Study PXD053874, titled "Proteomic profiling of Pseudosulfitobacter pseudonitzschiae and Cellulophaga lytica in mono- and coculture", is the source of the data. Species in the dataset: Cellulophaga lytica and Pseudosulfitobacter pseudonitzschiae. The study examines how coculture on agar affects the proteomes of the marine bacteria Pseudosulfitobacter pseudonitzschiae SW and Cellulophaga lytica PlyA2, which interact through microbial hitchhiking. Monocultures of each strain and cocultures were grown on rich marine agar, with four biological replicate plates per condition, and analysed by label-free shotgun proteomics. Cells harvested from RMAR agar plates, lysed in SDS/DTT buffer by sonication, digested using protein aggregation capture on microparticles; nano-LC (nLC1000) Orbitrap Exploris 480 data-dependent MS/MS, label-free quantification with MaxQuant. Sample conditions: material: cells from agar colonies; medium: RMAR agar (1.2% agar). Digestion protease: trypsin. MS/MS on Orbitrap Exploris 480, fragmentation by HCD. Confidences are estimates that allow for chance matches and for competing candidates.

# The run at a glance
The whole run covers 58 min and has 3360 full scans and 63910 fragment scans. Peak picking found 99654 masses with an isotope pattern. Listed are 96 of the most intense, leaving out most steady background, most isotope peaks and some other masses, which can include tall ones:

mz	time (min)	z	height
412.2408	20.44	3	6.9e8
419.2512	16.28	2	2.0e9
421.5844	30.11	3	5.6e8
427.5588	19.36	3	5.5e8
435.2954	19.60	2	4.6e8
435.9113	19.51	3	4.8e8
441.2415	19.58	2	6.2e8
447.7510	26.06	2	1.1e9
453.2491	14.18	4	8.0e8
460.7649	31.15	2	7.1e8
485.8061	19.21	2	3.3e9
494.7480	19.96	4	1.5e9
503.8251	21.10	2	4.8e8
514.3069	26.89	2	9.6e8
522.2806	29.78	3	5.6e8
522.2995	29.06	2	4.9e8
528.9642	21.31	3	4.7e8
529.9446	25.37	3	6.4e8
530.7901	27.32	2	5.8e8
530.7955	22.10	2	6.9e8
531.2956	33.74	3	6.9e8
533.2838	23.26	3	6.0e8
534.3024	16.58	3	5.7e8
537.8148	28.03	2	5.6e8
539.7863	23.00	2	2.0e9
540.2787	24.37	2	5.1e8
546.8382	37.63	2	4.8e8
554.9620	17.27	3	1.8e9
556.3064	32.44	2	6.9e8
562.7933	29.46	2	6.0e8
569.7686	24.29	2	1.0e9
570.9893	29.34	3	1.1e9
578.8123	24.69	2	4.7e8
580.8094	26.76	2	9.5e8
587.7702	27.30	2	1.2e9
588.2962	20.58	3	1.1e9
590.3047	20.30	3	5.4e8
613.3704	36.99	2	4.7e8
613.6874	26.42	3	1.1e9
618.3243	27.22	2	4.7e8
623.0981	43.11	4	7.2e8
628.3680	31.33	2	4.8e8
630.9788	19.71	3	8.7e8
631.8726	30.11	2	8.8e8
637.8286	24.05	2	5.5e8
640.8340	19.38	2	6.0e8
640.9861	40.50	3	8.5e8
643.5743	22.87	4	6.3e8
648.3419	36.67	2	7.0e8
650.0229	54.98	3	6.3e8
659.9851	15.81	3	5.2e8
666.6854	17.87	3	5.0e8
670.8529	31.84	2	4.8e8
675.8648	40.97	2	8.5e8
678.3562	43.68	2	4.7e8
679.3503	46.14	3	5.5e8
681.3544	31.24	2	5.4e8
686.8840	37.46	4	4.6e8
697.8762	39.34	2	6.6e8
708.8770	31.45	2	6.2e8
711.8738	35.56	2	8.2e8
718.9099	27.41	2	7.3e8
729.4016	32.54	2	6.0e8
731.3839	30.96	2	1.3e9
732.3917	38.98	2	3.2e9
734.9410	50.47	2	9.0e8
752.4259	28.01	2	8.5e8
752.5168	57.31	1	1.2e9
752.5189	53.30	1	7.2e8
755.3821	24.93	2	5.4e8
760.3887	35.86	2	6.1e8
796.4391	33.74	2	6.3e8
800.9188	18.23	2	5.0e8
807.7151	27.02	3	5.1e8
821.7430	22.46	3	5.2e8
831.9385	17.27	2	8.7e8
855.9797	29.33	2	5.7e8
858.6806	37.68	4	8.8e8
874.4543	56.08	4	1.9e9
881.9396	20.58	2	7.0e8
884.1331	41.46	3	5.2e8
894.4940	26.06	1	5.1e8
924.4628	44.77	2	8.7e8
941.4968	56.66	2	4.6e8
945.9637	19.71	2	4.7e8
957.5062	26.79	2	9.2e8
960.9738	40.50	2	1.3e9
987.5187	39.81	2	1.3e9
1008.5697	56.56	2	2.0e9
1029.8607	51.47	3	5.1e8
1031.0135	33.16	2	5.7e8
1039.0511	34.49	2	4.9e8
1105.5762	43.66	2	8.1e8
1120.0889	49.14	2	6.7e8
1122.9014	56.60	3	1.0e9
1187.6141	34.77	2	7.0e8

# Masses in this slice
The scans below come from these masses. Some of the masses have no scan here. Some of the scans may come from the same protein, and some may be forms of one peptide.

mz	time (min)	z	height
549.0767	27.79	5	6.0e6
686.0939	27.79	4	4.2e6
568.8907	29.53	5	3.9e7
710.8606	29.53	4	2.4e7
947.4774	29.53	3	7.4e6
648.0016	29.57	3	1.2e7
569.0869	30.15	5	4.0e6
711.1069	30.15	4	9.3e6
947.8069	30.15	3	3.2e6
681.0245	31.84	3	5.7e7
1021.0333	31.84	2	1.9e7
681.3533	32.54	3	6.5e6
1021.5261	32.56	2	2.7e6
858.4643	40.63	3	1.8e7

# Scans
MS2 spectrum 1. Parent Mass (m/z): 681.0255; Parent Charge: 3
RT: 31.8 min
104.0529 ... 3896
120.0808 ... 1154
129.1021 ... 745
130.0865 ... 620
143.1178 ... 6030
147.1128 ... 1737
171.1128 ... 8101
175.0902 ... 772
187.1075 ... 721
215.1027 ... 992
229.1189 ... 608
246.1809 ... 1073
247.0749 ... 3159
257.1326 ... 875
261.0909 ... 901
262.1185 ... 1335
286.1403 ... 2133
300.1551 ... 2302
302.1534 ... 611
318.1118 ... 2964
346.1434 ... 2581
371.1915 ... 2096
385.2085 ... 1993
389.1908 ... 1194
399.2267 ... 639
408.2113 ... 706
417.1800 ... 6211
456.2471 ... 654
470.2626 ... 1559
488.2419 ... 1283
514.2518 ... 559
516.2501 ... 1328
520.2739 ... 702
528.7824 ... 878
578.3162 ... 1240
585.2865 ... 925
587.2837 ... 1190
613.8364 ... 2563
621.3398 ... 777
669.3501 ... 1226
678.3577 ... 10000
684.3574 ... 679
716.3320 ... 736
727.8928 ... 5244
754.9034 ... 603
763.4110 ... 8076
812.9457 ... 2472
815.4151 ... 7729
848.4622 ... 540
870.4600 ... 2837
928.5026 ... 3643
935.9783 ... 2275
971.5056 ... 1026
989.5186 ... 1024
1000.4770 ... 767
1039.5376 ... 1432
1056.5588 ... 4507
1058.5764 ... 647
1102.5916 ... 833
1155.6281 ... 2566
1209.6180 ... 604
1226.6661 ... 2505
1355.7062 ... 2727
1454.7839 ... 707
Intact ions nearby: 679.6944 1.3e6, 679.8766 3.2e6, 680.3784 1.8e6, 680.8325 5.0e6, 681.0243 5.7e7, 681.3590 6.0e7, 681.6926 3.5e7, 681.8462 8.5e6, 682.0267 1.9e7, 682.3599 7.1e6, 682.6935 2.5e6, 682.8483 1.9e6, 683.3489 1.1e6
Hits:
  VAMDVAVEAVQIHGGNGFVK: very high, 99%
From: Cyclohex-1-ene-1-carbonyl-CoA dehydrogenase (Celly_2036, F0RDU7)
Annotated peaks:
104.0529  immonium M
120.0808  immonium F
129.1021  y1-H2O+
130.0865  y1-NH3+
143.1178  a2+
147.1128  y1+
171.1128  b2+
187.1075  internal DV-CO
215.1027  internal DV
229.1189  internal VE
246.1809  y2+
247.0749  internal MD
286.1403  internal DVA
300.1551  internal AVE
302.1534  b3+
318.1118  internal AMD
346.1434  internal MDV
371.1915  internal AVEA
385.2085  internal DVAV
399.2267  internal VAVE
408.2113  y8++
417.1800  b4+
516.2501  b5+
520.2739  y10-NH3++
528.7824  y10++
578.3162  y11++
587.2837  b6+
613.8364  y12++
621.3398  y6+
669.3501  y13-H2O++
678.3577  y7+
727.8928  y14++
754.9034  y15-NH3++
763.4110  y15++
812.9457  y16++
815.4151  y8+
870.4600  y17++
928.5026  y9+
935.9783  y18++
971.5056  y19++
1039.5376  y10-NH3+
1056.5588  y10+
1155.6281  y11+
1209.6180  b12-NH3+
1355.7062  y13+
1454.7839  y14+

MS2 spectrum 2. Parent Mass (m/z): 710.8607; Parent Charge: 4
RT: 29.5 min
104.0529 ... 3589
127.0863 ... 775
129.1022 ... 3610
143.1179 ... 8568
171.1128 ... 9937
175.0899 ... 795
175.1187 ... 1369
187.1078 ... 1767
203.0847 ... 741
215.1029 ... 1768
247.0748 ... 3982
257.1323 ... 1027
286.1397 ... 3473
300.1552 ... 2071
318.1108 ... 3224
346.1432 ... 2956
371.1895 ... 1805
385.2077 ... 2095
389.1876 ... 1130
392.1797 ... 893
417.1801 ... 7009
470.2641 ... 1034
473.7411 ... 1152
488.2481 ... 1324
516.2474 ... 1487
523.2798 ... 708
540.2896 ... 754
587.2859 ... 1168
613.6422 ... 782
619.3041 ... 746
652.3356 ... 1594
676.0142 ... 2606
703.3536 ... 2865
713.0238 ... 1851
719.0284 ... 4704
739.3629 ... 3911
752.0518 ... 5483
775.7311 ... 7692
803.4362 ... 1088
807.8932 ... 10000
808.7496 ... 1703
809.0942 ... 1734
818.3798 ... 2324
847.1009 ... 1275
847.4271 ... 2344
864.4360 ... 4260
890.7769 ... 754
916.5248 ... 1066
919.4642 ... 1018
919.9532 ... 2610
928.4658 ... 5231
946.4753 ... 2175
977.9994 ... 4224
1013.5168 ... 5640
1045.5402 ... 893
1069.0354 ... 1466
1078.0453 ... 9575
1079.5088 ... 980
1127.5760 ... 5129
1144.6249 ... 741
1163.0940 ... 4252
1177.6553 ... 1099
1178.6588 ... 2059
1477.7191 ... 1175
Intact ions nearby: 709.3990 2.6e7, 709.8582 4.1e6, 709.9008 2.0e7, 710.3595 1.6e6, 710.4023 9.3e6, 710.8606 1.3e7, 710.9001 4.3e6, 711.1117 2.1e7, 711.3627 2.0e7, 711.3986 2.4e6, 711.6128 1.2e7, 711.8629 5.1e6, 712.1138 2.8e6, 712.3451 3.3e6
Against scan 1, this peptide measures about 799.36 Da heavier. Recurring here: scan 1's b2+, b4+, b5+ and b6+. Moved by the same mass, divided by the ion's charge: that scan's y1+ to 946.4753 (y7+ here), y2+ to 1045.5402 (y8+ here), y8++ to 807.8932 (y14++ here), y10++ to 928.4658 (y16++ here), y11++ to 977.9994 (y17++ here).
Hits:
  VAMDVAVEAVQIHGGNGFVKDYHVER: very high, 99%
From: Cyclohex-1-ene-1-carbonyl-CoA dehydrogenase (Celly_2036, F0RDU7)
Annotated peaks:
104.0529  immonium M
143.1179  a2+
171.1128  b2+
175.0899  internal AM-CO
175.1187  y1+
187.1078  internal DV-CO
203.0847  internal AM
215.1029  internal DV
247.0748  internal MD
286.1397  internal DVA
300.1552  internal AVE
318.1108  internal AMD
346.1432  internal MDV
385.2077  internal DVAV
389.1876  a4+
417.1801  b4+
473.7411  y7++
516.2474  b5+
523.2798  y8++
540.2896  y4+
587.2859  b6+
652.3356  y17+++
676.0142  y18+++
703.3536  y5+
719.0284  y19+++
752.0518  y20+++
775.7311  y21+++
807.8932  y14++
808.7496  y22+++
818.3798  y6+
847.1009  y23+++
864.4360  y15++
890.7769  y24+++
919.4642  y16-H2O++
919.9532  y16-NH3++
928.4658  y16++
946.4753  y7+
977.9994  y17++
1013.5168  y18++
1045.5402  y8+
1069.0354  y19-H2O++
1078.0453  y19++
1127.5760  y20++
1163.0940  y21++

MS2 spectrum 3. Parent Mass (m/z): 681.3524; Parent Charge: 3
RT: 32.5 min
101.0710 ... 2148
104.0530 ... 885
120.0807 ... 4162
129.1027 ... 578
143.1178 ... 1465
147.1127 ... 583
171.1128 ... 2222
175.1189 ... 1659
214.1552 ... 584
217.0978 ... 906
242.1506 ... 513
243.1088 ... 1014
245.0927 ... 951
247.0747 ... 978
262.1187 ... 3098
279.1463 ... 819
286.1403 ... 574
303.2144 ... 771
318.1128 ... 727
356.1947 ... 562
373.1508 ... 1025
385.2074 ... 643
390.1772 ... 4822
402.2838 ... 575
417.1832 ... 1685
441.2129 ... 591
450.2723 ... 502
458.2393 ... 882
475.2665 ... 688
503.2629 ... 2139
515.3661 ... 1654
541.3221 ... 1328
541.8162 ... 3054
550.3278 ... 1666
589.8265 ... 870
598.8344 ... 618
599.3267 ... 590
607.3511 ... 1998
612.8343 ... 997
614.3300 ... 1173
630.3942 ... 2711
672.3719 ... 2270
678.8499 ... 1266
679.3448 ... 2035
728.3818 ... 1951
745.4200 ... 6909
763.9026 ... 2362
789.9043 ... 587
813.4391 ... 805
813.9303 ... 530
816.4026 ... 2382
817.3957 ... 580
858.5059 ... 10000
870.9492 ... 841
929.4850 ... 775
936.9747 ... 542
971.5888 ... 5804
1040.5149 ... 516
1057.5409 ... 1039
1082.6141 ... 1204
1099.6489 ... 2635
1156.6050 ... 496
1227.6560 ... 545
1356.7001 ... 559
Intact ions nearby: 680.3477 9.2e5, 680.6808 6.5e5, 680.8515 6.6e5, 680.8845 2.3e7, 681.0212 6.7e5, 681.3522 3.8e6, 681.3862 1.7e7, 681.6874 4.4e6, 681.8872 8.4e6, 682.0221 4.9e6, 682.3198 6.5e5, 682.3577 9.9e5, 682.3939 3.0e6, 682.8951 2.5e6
Compared with scan 1, this peptide measures about 0.98 Da heavier. Shared peaks include scan 1's b2+, b4+ and y1+. Shifted by that mass: that scan's y7+ to 679.3448, y8+ to 816.4026, y9+ to 929.4850, y10+ to 1057.5409, y11+ to 1156.6050.
Hits:
  VAMDVAVEAVQIHGGN(deam)GFVK: high, 95%
From: Cyclohex-1-ene-1-carbonyl-CoA dehydrogenase (Celly_2036, F0RDU7)
Annotated peaks:
101.0710  immonium Q
104.0530  immonium M
120.0807  immonium F
129.1027  y1-H2O+
143.1178  a2+
147.1127  y1+
171.1128  b2+
286.1403  internal DVA
318.1128  internal AMD
385.2074  internal DVAV
417.1832  b4+
450.2723  y4+
614.3300  y12++
678.8499  y13++
679.3448  y7+
728.3818  y14++
763.9026  y15++
813.4391  y16++
816.4026  y8+
870.9492  y17++
929.4850  y9+
1040.5149  y10-NH3+
1057.5409  y10+
1156.6050  y11+
1227.6560  y12+
1356.7001  y13+

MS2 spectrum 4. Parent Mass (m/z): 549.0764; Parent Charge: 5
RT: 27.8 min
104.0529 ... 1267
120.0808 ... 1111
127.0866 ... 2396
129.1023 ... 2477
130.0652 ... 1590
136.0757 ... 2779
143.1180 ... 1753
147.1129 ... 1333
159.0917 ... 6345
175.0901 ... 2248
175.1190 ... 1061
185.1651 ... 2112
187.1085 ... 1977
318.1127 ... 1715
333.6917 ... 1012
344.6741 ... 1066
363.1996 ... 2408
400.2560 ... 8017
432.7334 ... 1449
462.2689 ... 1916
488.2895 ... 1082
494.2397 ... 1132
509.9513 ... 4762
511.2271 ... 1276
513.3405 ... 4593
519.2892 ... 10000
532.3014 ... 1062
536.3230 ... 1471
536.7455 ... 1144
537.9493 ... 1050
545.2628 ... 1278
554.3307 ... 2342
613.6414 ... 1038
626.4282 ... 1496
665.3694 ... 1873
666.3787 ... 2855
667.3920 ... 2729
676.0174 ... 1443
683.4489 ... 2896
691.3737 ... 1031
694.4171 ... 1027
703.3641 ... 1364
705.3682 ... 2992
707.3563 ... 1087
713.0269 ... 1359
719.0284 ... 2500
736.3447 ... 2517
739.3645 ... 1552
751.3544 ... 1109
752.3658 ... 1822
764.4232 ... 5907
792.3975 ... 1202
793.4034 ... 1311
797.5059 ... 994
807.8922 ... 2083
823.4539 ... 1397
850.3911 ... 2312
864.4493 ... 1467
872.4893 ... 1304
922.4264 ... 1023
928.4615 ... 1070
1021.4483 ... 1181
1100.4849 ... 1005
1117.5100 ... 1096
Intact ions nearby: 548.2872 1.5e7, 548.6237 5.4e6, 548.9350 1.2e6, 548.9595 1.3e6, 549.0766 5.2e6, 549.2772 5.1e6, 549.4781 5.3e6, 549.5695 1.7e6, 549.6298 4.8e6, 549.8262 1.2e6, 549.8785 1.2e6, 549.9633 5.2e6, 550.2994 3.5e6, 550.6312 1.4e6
Compared with scan 2, the neutral mass is about 99.07 Da lighter. Recurring here: that scan's y1+, y5+, y14++, y15++, y16++, y18+++ and y19+++. Moved by the same mass: that scan's b4+ to 318.1127 (b3+ here).
Hits:
  AMDVAVEAVQIHGGNGFVKDYHVER: high, 90%
From: Cyclohex-1-ene-1-carbonyl-CoA dehydrogenase (Celly_2036, F0RDU7)
Annotated peaks:
104.0529  immonium M
120.0808  immonium F
136.0757  immonium Y
175.0901  a2+
175.1190  y1+
318.1127  b3+
676.0174  y18+++
703.3641  y5+
719.0284  y19+++
739.3645  y13++
807.8922  y14++
864.4493  y15++
928.4615  y16++

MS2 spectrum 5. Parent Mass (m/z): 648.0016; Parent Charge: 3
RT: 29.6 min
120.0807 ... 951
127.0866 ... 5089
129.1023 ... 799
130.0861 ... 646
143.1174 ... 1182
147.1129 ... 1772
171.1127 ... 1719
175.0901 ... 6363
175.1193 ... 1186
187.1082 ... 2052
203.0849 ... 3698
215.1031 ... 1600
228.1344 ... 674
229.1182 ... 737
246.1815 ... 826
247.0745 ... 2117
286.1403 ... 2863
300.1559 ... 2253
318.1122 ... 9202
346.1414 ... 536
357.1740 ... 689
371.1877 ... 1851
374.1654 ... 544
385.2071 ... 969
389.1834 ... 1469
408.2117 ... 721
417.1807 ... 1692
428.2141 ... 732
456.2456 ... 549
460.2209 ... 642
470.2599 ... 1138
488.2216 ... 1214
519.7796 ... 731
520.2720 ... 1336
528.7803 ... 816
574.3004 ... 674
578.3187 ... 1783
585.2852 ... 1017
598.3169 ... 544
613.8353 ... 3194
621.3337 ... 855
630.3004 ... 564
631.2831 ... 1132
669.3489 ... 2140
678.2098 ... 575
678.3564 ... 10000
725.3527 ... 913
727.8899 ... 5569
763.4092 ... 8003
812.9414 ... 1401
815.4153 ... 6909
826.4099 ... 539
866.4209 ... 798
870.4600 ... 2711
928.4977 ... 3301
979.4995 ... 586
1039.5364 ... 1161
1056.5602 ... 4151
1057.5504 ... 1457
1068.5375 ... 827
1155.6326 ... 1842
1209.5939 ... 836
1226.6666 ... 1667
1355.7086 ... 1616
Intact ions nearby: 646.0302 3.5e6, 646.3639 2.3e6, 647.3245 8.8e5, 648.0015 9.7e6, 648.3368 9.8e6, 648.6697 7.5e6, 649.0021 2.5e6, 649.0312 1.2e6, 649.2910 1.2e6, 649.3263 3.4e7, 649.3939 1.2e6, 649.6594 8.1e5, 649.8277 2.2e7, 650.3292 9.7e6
Against scan 1, this peptide measures about 99.07 Da lighter. Recurring here: scan 1's y11+, y11++, y12++, y13+, y14++, y15++, y16++ and y17++. Moved by the same mass: scan 1's b3+ to 203.0849 (b2+ here), b4+ to 318.1122 (b3+ here), b5+ to 417.1807 (b4+ here), b6+ to 488.2216 (b5+ here).
Hits:
  AMDVAVEAVQIHGGNGFVK: very high, 99%
From: Cyclohex-1-ene-1-carbonyl-CoA dehydrogenase (Celly_2036, F0RDU7)
Annotated peaks:
120.0807  immonium F
129.1023  y1-H2O+
130.0861  y1-NH3+
143.1174  internal VA-CO
147.1129  y1+
171.1127  internal VA
175.0901  a2+
187.1082  internal DV-CO
203.0849  b2+
215.1031  internal DV
228.1344  internal VQ
229.1182  internal VE
246.1815  y2+
247.0745  internal MD
286.1403  internal DVA
300.1559  internal AVE
318.1122  b3+
346.1414  internal MDV
385.2071  internal DVAV
389.1834  a4+
408.2117  y8++
417.1807  b4+
428.2141  internal EAVQ
456.2456  y9-NH3++
460.2209  a5+
488.2216  b5+
520.2720  y10-NH3++
528.7803  y10++
578.3187  y11++
613.8353  y12++
621.3337  y6+
669.3489  y13-H2O++
678.3564  y7+
727.8899  y14++
763.4092  y15++
812.9414  y16++
815.4153  y8+
870.4600  y17++
928.4977  y9+
1039.5364  y10-NH3+
1056.5602  y10+
1155.6326  y11+
1226.6666  y12+
1355.7086  y13+

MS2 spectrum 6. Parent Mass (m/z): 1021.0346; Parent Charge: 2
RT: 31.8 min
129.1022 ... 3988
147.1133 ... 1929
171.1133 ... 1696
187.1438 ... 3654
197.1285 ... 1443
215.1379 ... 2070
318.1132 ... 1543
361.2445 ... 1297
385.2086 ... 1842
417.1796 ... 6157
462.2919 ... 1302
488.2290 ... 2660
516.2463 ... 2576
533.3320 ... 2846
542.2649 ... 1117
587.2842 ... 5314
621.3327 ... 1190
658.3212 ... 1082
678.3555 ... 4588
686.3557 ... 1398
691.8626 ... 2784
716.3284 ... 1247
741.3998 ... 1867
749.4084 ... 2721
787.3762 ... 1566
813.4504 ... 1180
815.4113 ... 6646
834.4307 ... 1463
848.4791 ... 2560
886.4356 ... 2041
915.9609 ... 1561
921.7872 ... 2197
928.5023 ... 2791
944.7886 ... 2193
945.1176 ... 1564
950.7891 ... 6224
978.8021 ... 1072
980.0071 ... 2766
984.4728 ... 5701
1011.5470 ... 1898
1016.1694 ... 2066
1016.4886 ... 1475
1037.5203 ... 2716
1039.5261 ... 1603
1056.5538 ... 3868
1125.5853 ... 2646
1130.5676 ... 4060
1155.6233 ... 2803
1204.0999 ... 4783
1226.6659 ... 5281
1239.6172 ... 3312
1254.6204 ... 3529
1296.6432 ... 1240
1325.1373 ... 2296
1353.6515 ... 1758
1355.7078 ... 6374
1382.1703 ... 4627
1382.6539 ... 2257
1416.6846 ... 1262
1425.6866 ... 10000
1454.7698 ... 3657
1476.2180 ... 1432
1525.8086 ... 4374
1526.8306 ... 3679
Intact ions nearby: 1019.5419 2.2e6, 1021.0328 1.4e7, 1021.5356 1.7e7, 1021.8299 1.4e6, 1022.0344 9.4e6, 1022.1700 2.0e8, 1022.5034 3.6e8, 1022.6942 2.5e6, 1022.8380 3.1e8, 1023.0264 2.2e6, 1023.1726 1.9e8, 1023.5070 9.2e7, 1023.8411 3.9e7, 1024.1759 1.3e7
Same neutral mass as scan 1, in a different charge state and at about the same time. Recurring here: scan 1's y1+, y6+, y7+, y9+, y10+, y11+, y13+ and y14+.
Hits:
  VAMDVAVEAVQIHGGNGFVK: very high, 99%
From: Cyclohex-1-ene-1-carbonyl-CoA dehydrogenase (Celly_2036, F0RDU7)
Annotated peaks:
129.1022  y1-H2O+
147.1133  y1+
171.1133  b2+
318.1132  internal AMD
385.2086  internal DVAV
417.1796  b4+
516.2463  b5+
587.2842  b6+
621.3327  y6+
678.3555  y7+
686.3557  b7+
815.4113  b8+
886.4356  b9+
928.5023  y9+
1039.5261  y10-NH3+
1056.5538  y10+
1155.6233  y11+
1226.6659  b12+
1355.7078  y13+
1454.7698  y14+
1525.8086  y15+

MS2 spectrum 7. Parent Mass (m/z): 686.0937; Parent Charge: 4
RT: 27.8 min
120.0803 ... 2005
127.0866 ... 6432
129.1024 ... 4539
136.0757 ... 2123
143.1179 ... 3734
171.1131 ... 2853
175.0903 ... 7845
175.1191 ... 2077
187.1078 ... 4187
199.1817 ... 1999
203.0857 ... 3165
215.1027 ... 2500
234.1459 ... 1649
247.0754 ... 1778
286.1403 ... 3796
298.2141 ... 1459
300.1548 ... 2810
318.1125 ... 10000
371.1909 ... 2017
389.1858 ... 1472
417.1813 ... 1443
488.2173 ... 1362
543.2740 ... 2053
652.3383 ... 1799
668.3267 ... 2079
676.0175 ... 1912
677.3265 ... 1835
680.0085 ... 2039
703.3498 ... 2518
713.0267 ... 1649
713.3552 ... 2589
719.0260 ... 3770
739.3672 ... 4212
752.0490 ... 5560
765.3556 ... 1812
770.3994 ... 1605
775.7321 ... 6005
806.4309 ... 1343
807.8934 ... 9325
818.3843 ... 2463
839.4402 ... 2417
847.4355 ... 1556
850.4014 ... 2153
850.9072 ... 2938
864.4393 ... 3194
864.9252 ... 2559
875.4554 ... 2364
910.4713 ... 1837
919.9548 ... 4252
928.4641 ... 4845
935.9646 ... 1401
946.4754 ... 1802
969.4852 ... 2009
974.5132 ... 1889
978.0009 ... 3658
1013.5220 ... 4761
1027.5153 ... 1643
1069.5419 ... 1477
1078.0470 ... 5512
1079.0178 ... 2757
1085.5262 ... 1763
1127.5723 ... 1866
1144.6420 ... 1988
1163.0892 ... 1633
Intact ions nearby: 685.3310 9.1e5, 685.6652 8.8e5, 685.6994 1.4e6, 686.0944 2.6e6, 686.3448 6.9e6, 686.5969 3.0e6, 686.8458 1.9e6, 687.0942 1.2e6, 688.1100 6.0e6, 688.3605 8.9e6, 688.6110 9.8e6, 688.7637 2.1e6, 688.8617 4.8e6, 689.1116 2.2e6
Same neutral mass as scan 4, at another charge and at about the same time. Shared peaks include that scan's y1+, y5+, y13++, y14++, y15++, y16++, y18+++ and y19+++.
Hits:
  AMDVAVEAVQIHGGNGFVKDYHVER: very high, 99%
From: Cyclohex-1-ene-1-carbonyl-CoA dehydrogenase (Celly_2036, F0RDU7)
Annotated peaks:
120.0803  immonium F
136.0757  immonium Y
143.1179  internal VA-CO
171.1131  internal VA
175.0903  a2+
175.1191  y1+
187.1078  internal DV-CO
203.0857  b2+
215.1027  internal DV
247.0754  internal MD
286.1403  internal DVA
300.1548  internal AVE
318.1125  b3+
371.1909  internal AVEA
389.1858  a4+
417.1813  b4+
488.2173  b5+
652.3383  y17+++
676.0175  y18+++
703.3498  y5+
719.0260  y19+++
739.3672  y13++
752.0490  y20+++
775.7321  y21+++
807.8934  y14++
818.3843  y6+
864.4393  y15++
919.9548  y16-NH3++
928.4641  y16++
946.4754  y7+
969.4852  y17-NH3++
978.0009  y17++
1013.5220  y18++
1027.5153  y8-H2O+
1069.5419  y19-NH3++
1078.0470  y19++
1127.5723  b11+
1163.0892  y21++

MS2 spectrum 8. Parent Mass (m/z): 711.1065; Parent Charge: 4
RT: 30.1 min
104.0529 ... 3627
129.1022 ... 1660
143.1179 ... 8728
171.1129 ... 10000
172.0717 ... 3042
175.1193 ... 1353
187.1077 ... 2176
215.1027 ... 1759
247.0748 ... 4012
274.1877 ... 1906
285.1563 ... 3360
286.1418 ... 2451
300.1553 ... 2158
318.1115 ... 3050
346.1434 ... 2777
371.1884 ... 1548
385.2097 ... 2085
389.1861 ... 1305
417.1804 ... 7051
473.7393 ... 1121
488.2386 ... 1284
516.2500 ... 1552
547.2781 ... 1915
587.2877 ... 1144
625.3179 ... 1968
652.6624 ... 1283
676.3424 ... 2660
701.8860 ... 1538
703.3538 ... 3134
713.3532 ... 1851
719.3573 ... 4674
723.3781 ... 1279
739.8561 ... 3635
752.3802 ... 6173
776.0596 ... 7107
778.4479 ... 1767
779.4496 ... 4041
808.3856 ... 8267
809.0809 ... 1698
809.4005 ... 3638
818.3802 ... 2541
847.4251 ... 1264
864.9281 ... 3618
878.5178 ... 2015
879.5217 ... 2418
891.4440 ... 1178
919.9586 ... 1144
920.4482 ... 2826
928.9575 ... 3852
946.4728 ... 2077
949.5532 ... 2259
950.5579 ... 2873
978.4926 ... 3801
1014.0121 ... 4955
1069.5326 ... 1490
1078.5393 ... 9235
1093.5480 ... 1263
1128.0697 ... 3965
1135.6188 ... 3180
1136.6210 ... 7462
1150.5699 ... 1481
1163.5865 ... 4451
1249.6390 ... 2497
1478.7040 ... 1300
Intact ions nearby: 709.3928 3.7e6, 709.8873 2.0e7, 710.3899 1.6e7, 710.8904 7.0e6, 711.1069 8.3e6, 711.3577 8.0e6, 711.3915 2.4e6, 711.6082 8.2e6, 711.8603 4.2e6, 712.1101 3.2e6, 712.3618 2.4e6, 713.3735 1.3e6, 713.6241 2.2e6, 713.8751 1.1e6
Compared with scan 2, the neutral mass is about 0.98 Da heavier. The peaks in common include scan 2's b4+, b5+, b6+, y1+, y5+, y6+, y7+ and y7++. Moved by the same mass, divided by the ion's charge: that scan's y14++ to 808.3856, y15++ to 864.9281, y16++ to 928.9575, y17++ to 978.4926, y17+++ to 652.6624.
Hits:
  VAMDVAVEAVQIHGGN(deam)GFVKDYHVER: high, 95%
From: Cyclohex-1-ene-1-carbonyl-CoA dehydrogenase (Celly_2036, F0RDU7)
Annotated peaks:
104.0529  immonium M
143.1179  a2+
171.1129  b2+
175.1193  y1+
187.1077  internal DV-CO
215.1027  internal DV
247.0748  internal MD
286.1418  internal DVA
300.1553  internal AVE
318.1115  internal AMD
346.1434  internal MDV
385.2097  internal DVAV
389.1861  a4+
417.1804  b4+
473.7393  y7++
516.2500  b5+
587.2877  b6+
625.3179  y10++
652.6624  y17+++
676.3424  y18+++
703.3538  y5+
719.3573  y19+++
739.8561  y13++
752.3802  y20+++
776.0596  y21+++
808.3856  y14++
809.0809  y22+++
818.3802  y6+
847.4251  y23+++
864.9281  y15++
919.9586  y16-H2O++
920.4482  y16-NH3++
928.9575  y16++
946.4728  y7+
978.4926  y17++
1014.0121  y18++
1069.5326  y19-H2O++
1078.5393  y19++
1128.0697  y20++
1163.5865  y21++
1249.6390  y10+
1478.7040  y13+

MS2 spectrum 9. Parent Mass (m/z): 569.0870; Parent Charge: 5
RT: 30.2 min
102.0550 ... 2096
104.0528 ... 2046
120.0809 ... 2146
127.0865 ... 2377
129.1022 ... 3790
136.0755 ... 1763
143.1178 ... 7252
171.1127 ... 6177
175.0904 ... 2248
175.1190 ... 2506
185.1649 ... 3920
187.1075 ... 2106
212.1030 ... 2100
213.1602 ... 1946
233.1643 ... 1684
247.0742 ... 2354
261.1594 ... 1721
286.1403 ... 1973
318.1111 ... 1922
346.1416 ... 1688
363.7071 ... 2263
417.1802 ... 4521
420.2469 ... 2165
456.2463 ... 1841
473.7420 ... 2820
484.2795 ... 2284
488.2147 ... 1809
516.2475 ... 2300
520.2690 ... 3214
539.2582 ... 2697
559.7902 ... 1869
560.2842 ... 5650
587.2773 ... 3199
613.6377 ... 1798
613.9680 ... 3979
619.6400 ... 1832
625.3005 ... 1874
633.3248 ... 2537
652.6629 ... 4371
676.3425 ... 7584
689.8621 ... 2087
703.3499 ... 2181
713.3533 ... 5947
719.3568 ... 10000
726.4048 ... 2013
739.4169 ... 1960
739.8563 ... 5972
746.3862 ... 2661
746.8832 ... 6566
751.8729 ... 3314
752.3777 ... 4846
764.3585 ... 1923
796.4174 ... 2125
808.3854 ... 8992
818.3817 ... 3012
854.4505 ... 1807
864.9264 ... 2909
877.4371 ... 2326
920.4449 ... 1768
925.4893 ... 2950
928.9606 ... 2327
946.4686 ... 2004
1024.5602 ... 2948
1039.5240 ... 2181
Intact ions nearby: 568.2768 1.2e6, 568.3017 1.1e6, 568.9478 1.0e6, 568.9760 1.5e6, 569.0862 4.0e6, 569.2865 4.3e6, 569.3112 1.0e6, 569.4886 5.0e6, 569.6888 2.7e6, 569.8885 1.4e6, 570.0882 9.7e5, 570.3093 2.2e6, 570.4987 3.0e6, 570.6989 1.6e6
Same neutral mass as scan 8, in a different charge state and at about the same time. The peaks in common include that scan's y13++, y14++, y15++, y16++, y17+++, y18+++, y19+++ and y20+++.
Hits:
  VAMDVAVEAVQIHGGN(deam)GFVKDYHVER: high, 85%
From: Cyclohex-1-ene-1-carbonyl-CoA dehydrogenase (Celly_2036, F0RDU7)
Annotated peaks:
102.0550  immonium E
104.0528  immonium M
120.0809  immonium F
136.0755  immonium Y
143.1178  a2+
171.1127  b2+
175.1190  y1+
247.0742  internal MD
286.1403  internal DVA
318.1111  internal AMD
346.1416  internal MDV
417.1802  b4+
473.7420  y7++
516.2475  b5+
539.2582  y14+++
619.6400  y16+++
652.6629  y17+++
676.3425  y18+++
703.3499  y5+
719.3568  y19+++
739.8563  y13++
752.3777  y20+++
808.3854  y14++
818.3817  y6+
864.9264  y15++
920.4449  y16-NH3++
928.9606  y16++
946.4686  y7+

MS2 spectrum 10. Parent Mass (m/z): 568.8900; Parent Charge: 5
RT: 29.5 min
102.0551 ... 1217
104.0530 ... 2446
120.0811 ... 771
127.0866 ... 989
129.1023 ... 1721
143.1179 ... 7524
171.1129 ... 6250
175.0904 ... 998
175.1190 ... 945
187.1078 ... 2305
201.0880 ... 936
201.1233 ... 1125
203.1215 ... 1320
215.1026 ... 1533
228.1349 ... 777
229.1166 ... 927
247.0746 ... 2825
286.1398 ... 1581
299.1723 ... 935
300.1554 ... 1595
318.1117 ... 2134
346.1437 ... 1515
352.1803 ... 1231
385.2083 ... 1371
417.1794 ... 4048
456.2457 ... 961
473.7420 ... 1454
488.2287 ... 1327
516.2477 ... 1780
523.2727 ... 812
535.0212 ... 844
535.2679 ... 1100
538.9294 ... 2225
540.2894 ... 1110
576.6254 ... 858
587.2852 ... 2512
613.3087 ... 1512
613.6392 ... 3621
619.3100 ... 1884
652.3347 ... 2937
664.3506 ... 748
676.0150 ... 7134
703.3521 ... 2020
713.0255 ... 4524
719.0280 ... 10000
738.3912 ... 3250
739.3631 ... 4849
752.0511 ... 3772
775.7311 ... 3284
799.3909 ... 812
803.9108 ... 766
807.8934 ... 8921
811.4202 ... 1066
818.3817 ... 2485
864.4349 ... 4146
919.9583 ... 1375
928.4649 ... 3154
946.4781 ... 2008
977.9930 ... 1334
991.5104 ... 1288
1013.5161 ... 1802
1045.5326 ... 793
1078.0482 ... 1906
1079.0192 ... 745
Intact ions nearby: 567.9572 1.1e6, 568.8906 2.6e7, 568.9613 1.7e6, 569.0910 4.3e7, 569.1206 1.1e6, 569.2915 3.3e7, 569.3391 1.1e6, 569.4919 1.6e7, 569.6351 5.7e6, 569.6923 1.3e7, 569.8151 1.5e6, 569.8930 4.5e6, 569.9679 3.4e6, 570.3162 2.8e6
Same neutral mass as scan 2, in a different charge state and at about the same time. Shared peaks include that scan's y17++, y17+++, y18++, y18+++, y19++, y19+++, y20+++ and y21+++.
Hits:
  VAMDVAVEAVQIHGGNGFVKDYHVER: very high, 99%
From: Cyclohex-1-ene-1-carbonyl-CoA dehydrogenase (Celly_2036, F0RDU7)
Annotated peaks:
102.0551  immonium E
104.0530  immonium M
120.0811  immonium F
143.1179  a2+
171.1129  b2+
175.1190  y1+
187.1078  internal DV-CO
201.0880  internal EA
201.1233  internal VE-CO
215.1026  internal DV
228.1349  internal VQ
229.1166  internal VE
247.0746  internal MD
286.1398  internal DVA
299.1723  internal AVQ
300.1554  internal AVE
318.1117  internal AMD
346.1437  internal MDV
352.1803  y5++
385.2083  internal DVAV
417.1794  b4+
473.7420  y7++
516.2477  b5+
523.2727  y8++
538.9294  y14+++
540.2894  y4+
576.6254  y15+++
587.2852  b6+
619.3100  y16+++
652.3347  y17+++
676.0150  y18+++
703.3521  y5+
719.0280  y19+++
752.0511  y20+++
775.7311  y21+++
807.8934  y14++
818.3817  y6+
864.4349  y15++
919.9583  y16-NH3++
928.4649  y16++
946.4781  y7+
977.9930  y17++
1013.5161  y18++
1045.5326  y8+
1078.0482  y19++

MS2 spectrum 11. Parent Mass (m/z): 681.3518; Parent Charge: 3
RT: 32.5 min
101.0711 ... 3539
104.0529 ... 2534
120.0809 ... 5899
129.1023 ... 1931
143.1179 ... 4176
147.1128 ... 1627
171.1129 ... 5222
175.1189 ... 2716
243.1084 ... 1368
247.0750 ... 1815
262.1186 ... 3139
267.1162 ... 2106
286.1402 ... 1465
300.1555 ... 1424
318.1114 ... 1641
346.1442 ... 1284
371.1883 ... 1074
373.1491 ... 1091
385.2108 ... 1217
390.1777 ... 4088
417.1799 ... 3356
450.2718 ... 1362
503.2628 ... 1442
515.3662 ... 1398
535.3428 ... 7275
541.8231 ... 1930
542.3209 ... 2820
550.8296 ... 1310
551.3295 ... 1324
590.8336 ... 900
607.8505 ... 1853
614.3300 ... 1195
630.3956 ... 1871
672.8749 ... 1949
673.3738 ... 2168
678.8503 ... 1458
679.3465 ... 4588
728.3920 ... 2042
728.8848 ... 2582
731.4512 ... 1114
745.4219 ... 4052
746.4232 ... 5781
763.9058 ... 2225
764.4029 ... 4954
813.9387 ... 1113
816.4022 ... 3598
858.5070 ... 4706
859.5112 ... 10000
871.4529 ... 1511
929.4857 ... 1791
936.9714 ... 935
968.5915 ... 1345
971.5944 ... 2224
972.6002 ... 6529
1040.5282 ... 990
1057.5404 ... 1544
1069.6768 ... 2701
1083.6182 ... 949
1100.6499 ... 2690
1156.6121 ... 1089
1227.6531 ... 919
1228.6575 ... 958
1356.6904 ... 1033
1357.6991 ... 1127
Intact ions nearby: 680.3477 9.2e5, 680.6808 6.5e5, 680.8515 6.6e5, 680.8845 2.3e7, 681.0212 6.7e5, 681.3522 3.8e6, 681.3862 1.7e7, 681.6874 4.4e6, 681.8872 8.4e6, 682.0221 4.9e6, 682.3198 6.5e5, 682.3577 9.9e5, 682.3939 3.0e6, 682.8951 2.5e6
The same precursor as scan 3 and at about the same time. Recurring here: that scan's y10+, y11+, y12+, y12++, y13+, y13++, y14++ and y15++.
Hits:
  VAMDVAVEAVQIHGGN(deam)GFVK: high, 95%
From: Cyclohex-1-ene-1-carbonyl-CoA dehydrogenase (Celly_2036, F0RDU7)
Annotated peaks:
101.0711  immonium Q
104.0529  immonium M
120.0809  immonium F
129.1023  y1-H2O+
143.1179  a2+
147.1128  y1+
171.1129  b2+
286.1402  internal DVA
300.1555  internal AVE
318.1114  internal AMD
346.1442  internal MDV
385.2108  internal DVAV
417.1799  b4+
450.2718  y4+
614.3300  y12++
678.8503  y13++
679.3465  y7+
728.3920  y14++
763.9058  y15++
816.4022  y8+
929.4857  y9+
1040.5282  y10-NH3+
1057.5404  y10+
1156.6121  y11+
1227.6531  y12+
1228.6575  y12+ isotope
1356.6904  y13+
1357.6991  y13+ isotope

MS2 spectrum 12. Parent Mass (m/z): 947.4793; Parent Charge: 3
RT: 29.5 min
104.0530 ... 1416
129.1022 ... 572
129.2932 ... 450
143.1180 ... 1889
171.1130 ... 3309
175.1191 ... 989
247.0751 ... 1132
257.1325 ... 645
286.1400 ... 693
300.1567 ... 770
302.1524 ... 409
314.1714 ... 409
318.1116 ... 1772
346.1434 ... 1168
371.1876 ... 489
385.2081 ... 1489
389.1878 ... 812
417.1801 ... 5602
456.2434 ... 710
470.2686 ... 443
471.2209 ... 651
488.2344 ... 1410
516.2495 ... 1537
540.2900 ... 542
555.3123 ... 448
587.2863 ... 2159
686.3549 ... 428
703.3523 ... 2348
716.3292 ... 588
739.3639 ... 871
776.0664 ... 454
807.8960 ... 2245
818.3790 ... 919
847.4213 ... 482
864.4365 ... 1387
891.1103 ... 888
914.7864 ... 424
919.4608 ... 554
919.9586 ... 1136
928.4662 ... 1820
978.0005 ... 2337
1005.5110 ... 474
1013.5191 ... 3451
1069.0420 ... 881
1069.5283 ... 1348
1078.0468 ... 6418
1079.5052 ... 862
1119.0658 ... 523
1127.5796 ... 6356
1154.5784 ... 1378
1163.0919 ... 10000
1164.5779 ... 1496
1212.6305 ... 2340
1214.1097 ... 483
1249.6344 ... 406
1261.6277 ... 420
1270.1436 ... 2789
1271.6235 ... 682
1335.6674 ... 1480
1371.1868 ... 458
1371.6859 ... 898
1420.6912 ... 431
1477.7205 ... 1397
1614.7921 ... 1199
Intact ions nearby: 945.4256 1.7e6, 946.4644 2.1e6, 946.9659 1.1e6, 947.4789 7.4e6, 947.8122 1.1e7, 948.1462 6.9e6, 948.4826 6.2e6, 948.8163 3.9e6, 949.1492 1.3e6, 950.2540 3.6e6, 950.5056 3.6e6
The same neutral mass as scan 2, in a different charge state and at about the same time. Recurring here: scan 2's y14++, y15++, y16++, y17++, y18++, y19++, y20++ and y21++.
Hits:
  VAMDVAVEAVQIHGGNGFVKDYHVER: very high, 99%
From: Cyclohex-1-ene-1-carbonyl-CoA dehydrogenase (Celly_2036, F0RDU7)
Annotated peaks:
104.0530  immonium M
143.1180  a2+
171.1130  b2+
175.1191  y1+
247.0751  internal MD
286.1400  internal DVA
300.1567  internal AVE
302.1524  b3+
318.1116  internal AMD
346.1434  internal MDV
385.2081  internal DVAV
389.1878  a4+
417.1801  b4+
516.2495  b5+
540.2900  y4+
587.2863  b6+
686.3549  b7+
703.3523  y5+
807.8960  y14++
818.3790  y6+
864.4365  y15++
919.4608  y16-H2O++
919.9586  y16-NH3++
928.4662  y16++
978.0005  y17++
1013.5191  y18++
1069.0420  y19-H2O++
1069.5283  b21++
1078.0468  y19++
1119.0658  y20-NH3++
1127.5796  y20++
1154.5784  y21-NH3++
1163.0919  y21++
1212.6305  y22++
1249.6344  y10+
1261.6277  y23-NH3++
1270.1436  y23++
1335.6674  y24++
1371.1868  y25++
1371.6859  y25++ isotope
1420.6912  y12+
1614.7921  y14+

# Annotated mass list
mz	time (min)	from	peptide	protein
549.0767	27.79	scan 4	AMDVAVEAVQIHGGNGFVKDYHVER	Cyclohex-1-ene-1-carbonyl-CoA dehydrogenase (F0RDU7)
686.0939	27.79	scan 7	AMDVAVEAVQIHGGNGFVKDYHVER	Cyclohex-1-ene-1-carbonyl-CoA dehydrogenase (F0RDU7)
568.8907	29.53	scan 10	VAMDVAVEAVQIHGGNGFVKDYHVER	Cyclohex-1-ene-1-carbonyl-CoA dehydrogenase (F0RDU7)
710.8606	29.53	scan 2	VAMDVAVEAVQIHGGNGFVKDYHVER	Cyclohex-1-ene-1-carbonyl-CoA dehydrogenase (F0RDU7)
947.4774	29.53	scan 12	VAMDVAVEAVQIHGGNGFVKDYHVER	Cyclohex-1-ene-1-carbonyl-CoA dehydrogenase (F0RDU7)
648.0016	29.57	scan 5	AMDVAVEAVQIHGGNGFVK	Cyclohex-1-ene-1-carbonyl-CoA dehydrogenase (F0RDU7)
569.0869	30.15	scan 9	VAMDVAVEAVQIHGGN(deam)GFVKDYHVER	Cyclohex-1-ene-1-carbonyl-CoA dehydrogenase (F0RDU7)
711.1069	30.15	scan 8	VAMDVAVEAVQIHGGN(deam)GFVKDYHVER	Cyclohex-1-ene-1-carbonyl-CoA dehydrogenase (F0RDU7)
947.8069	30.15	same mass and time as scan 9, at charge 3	VAMDVAVEAVQIHGGN(deam)GFVKDYHVER	Cyclohex-1-ene-1-carbonyl-CoA dehydrogenase (F0RDU7)
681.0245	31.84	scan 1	VAMDVAVEAVQIHGGNGFVK	Cyclohex-1-ene-1-carbonyl-CoA dehydrogenase (F0RDU7)
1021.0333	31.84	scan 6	VAMDVAVEAVQIHGGNGFVK	Cyclohex-1-ene-1-carbonyl-CoA dehydrogenase (F0RDU7)
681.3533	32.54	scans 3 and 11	VAMDVAVEAVQIHGGN(deam)GFVK	Cyclohex-1-ene-1-carbonyl-CoA dehydrogenase (F0RDU7)
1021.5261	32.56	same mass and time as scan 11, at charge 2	VAMDVAVEAVQIHGGN(deam)GFVK	Cyclohex-1-ene-1-carbonyl-CoA dehydrogenase (F0RDU7)
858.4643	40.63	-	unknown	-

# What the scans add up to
- Scans 1, 2, 3, 4, 5, 6, 7, 8, 9, 10, 11 and 12: 4 peptides of Cyclohex-1-ene-1-carbonyl-CoA dehydrogenase (Celly_2036, F0RDU7). These scans cover residues 326-351 of its 380 residues.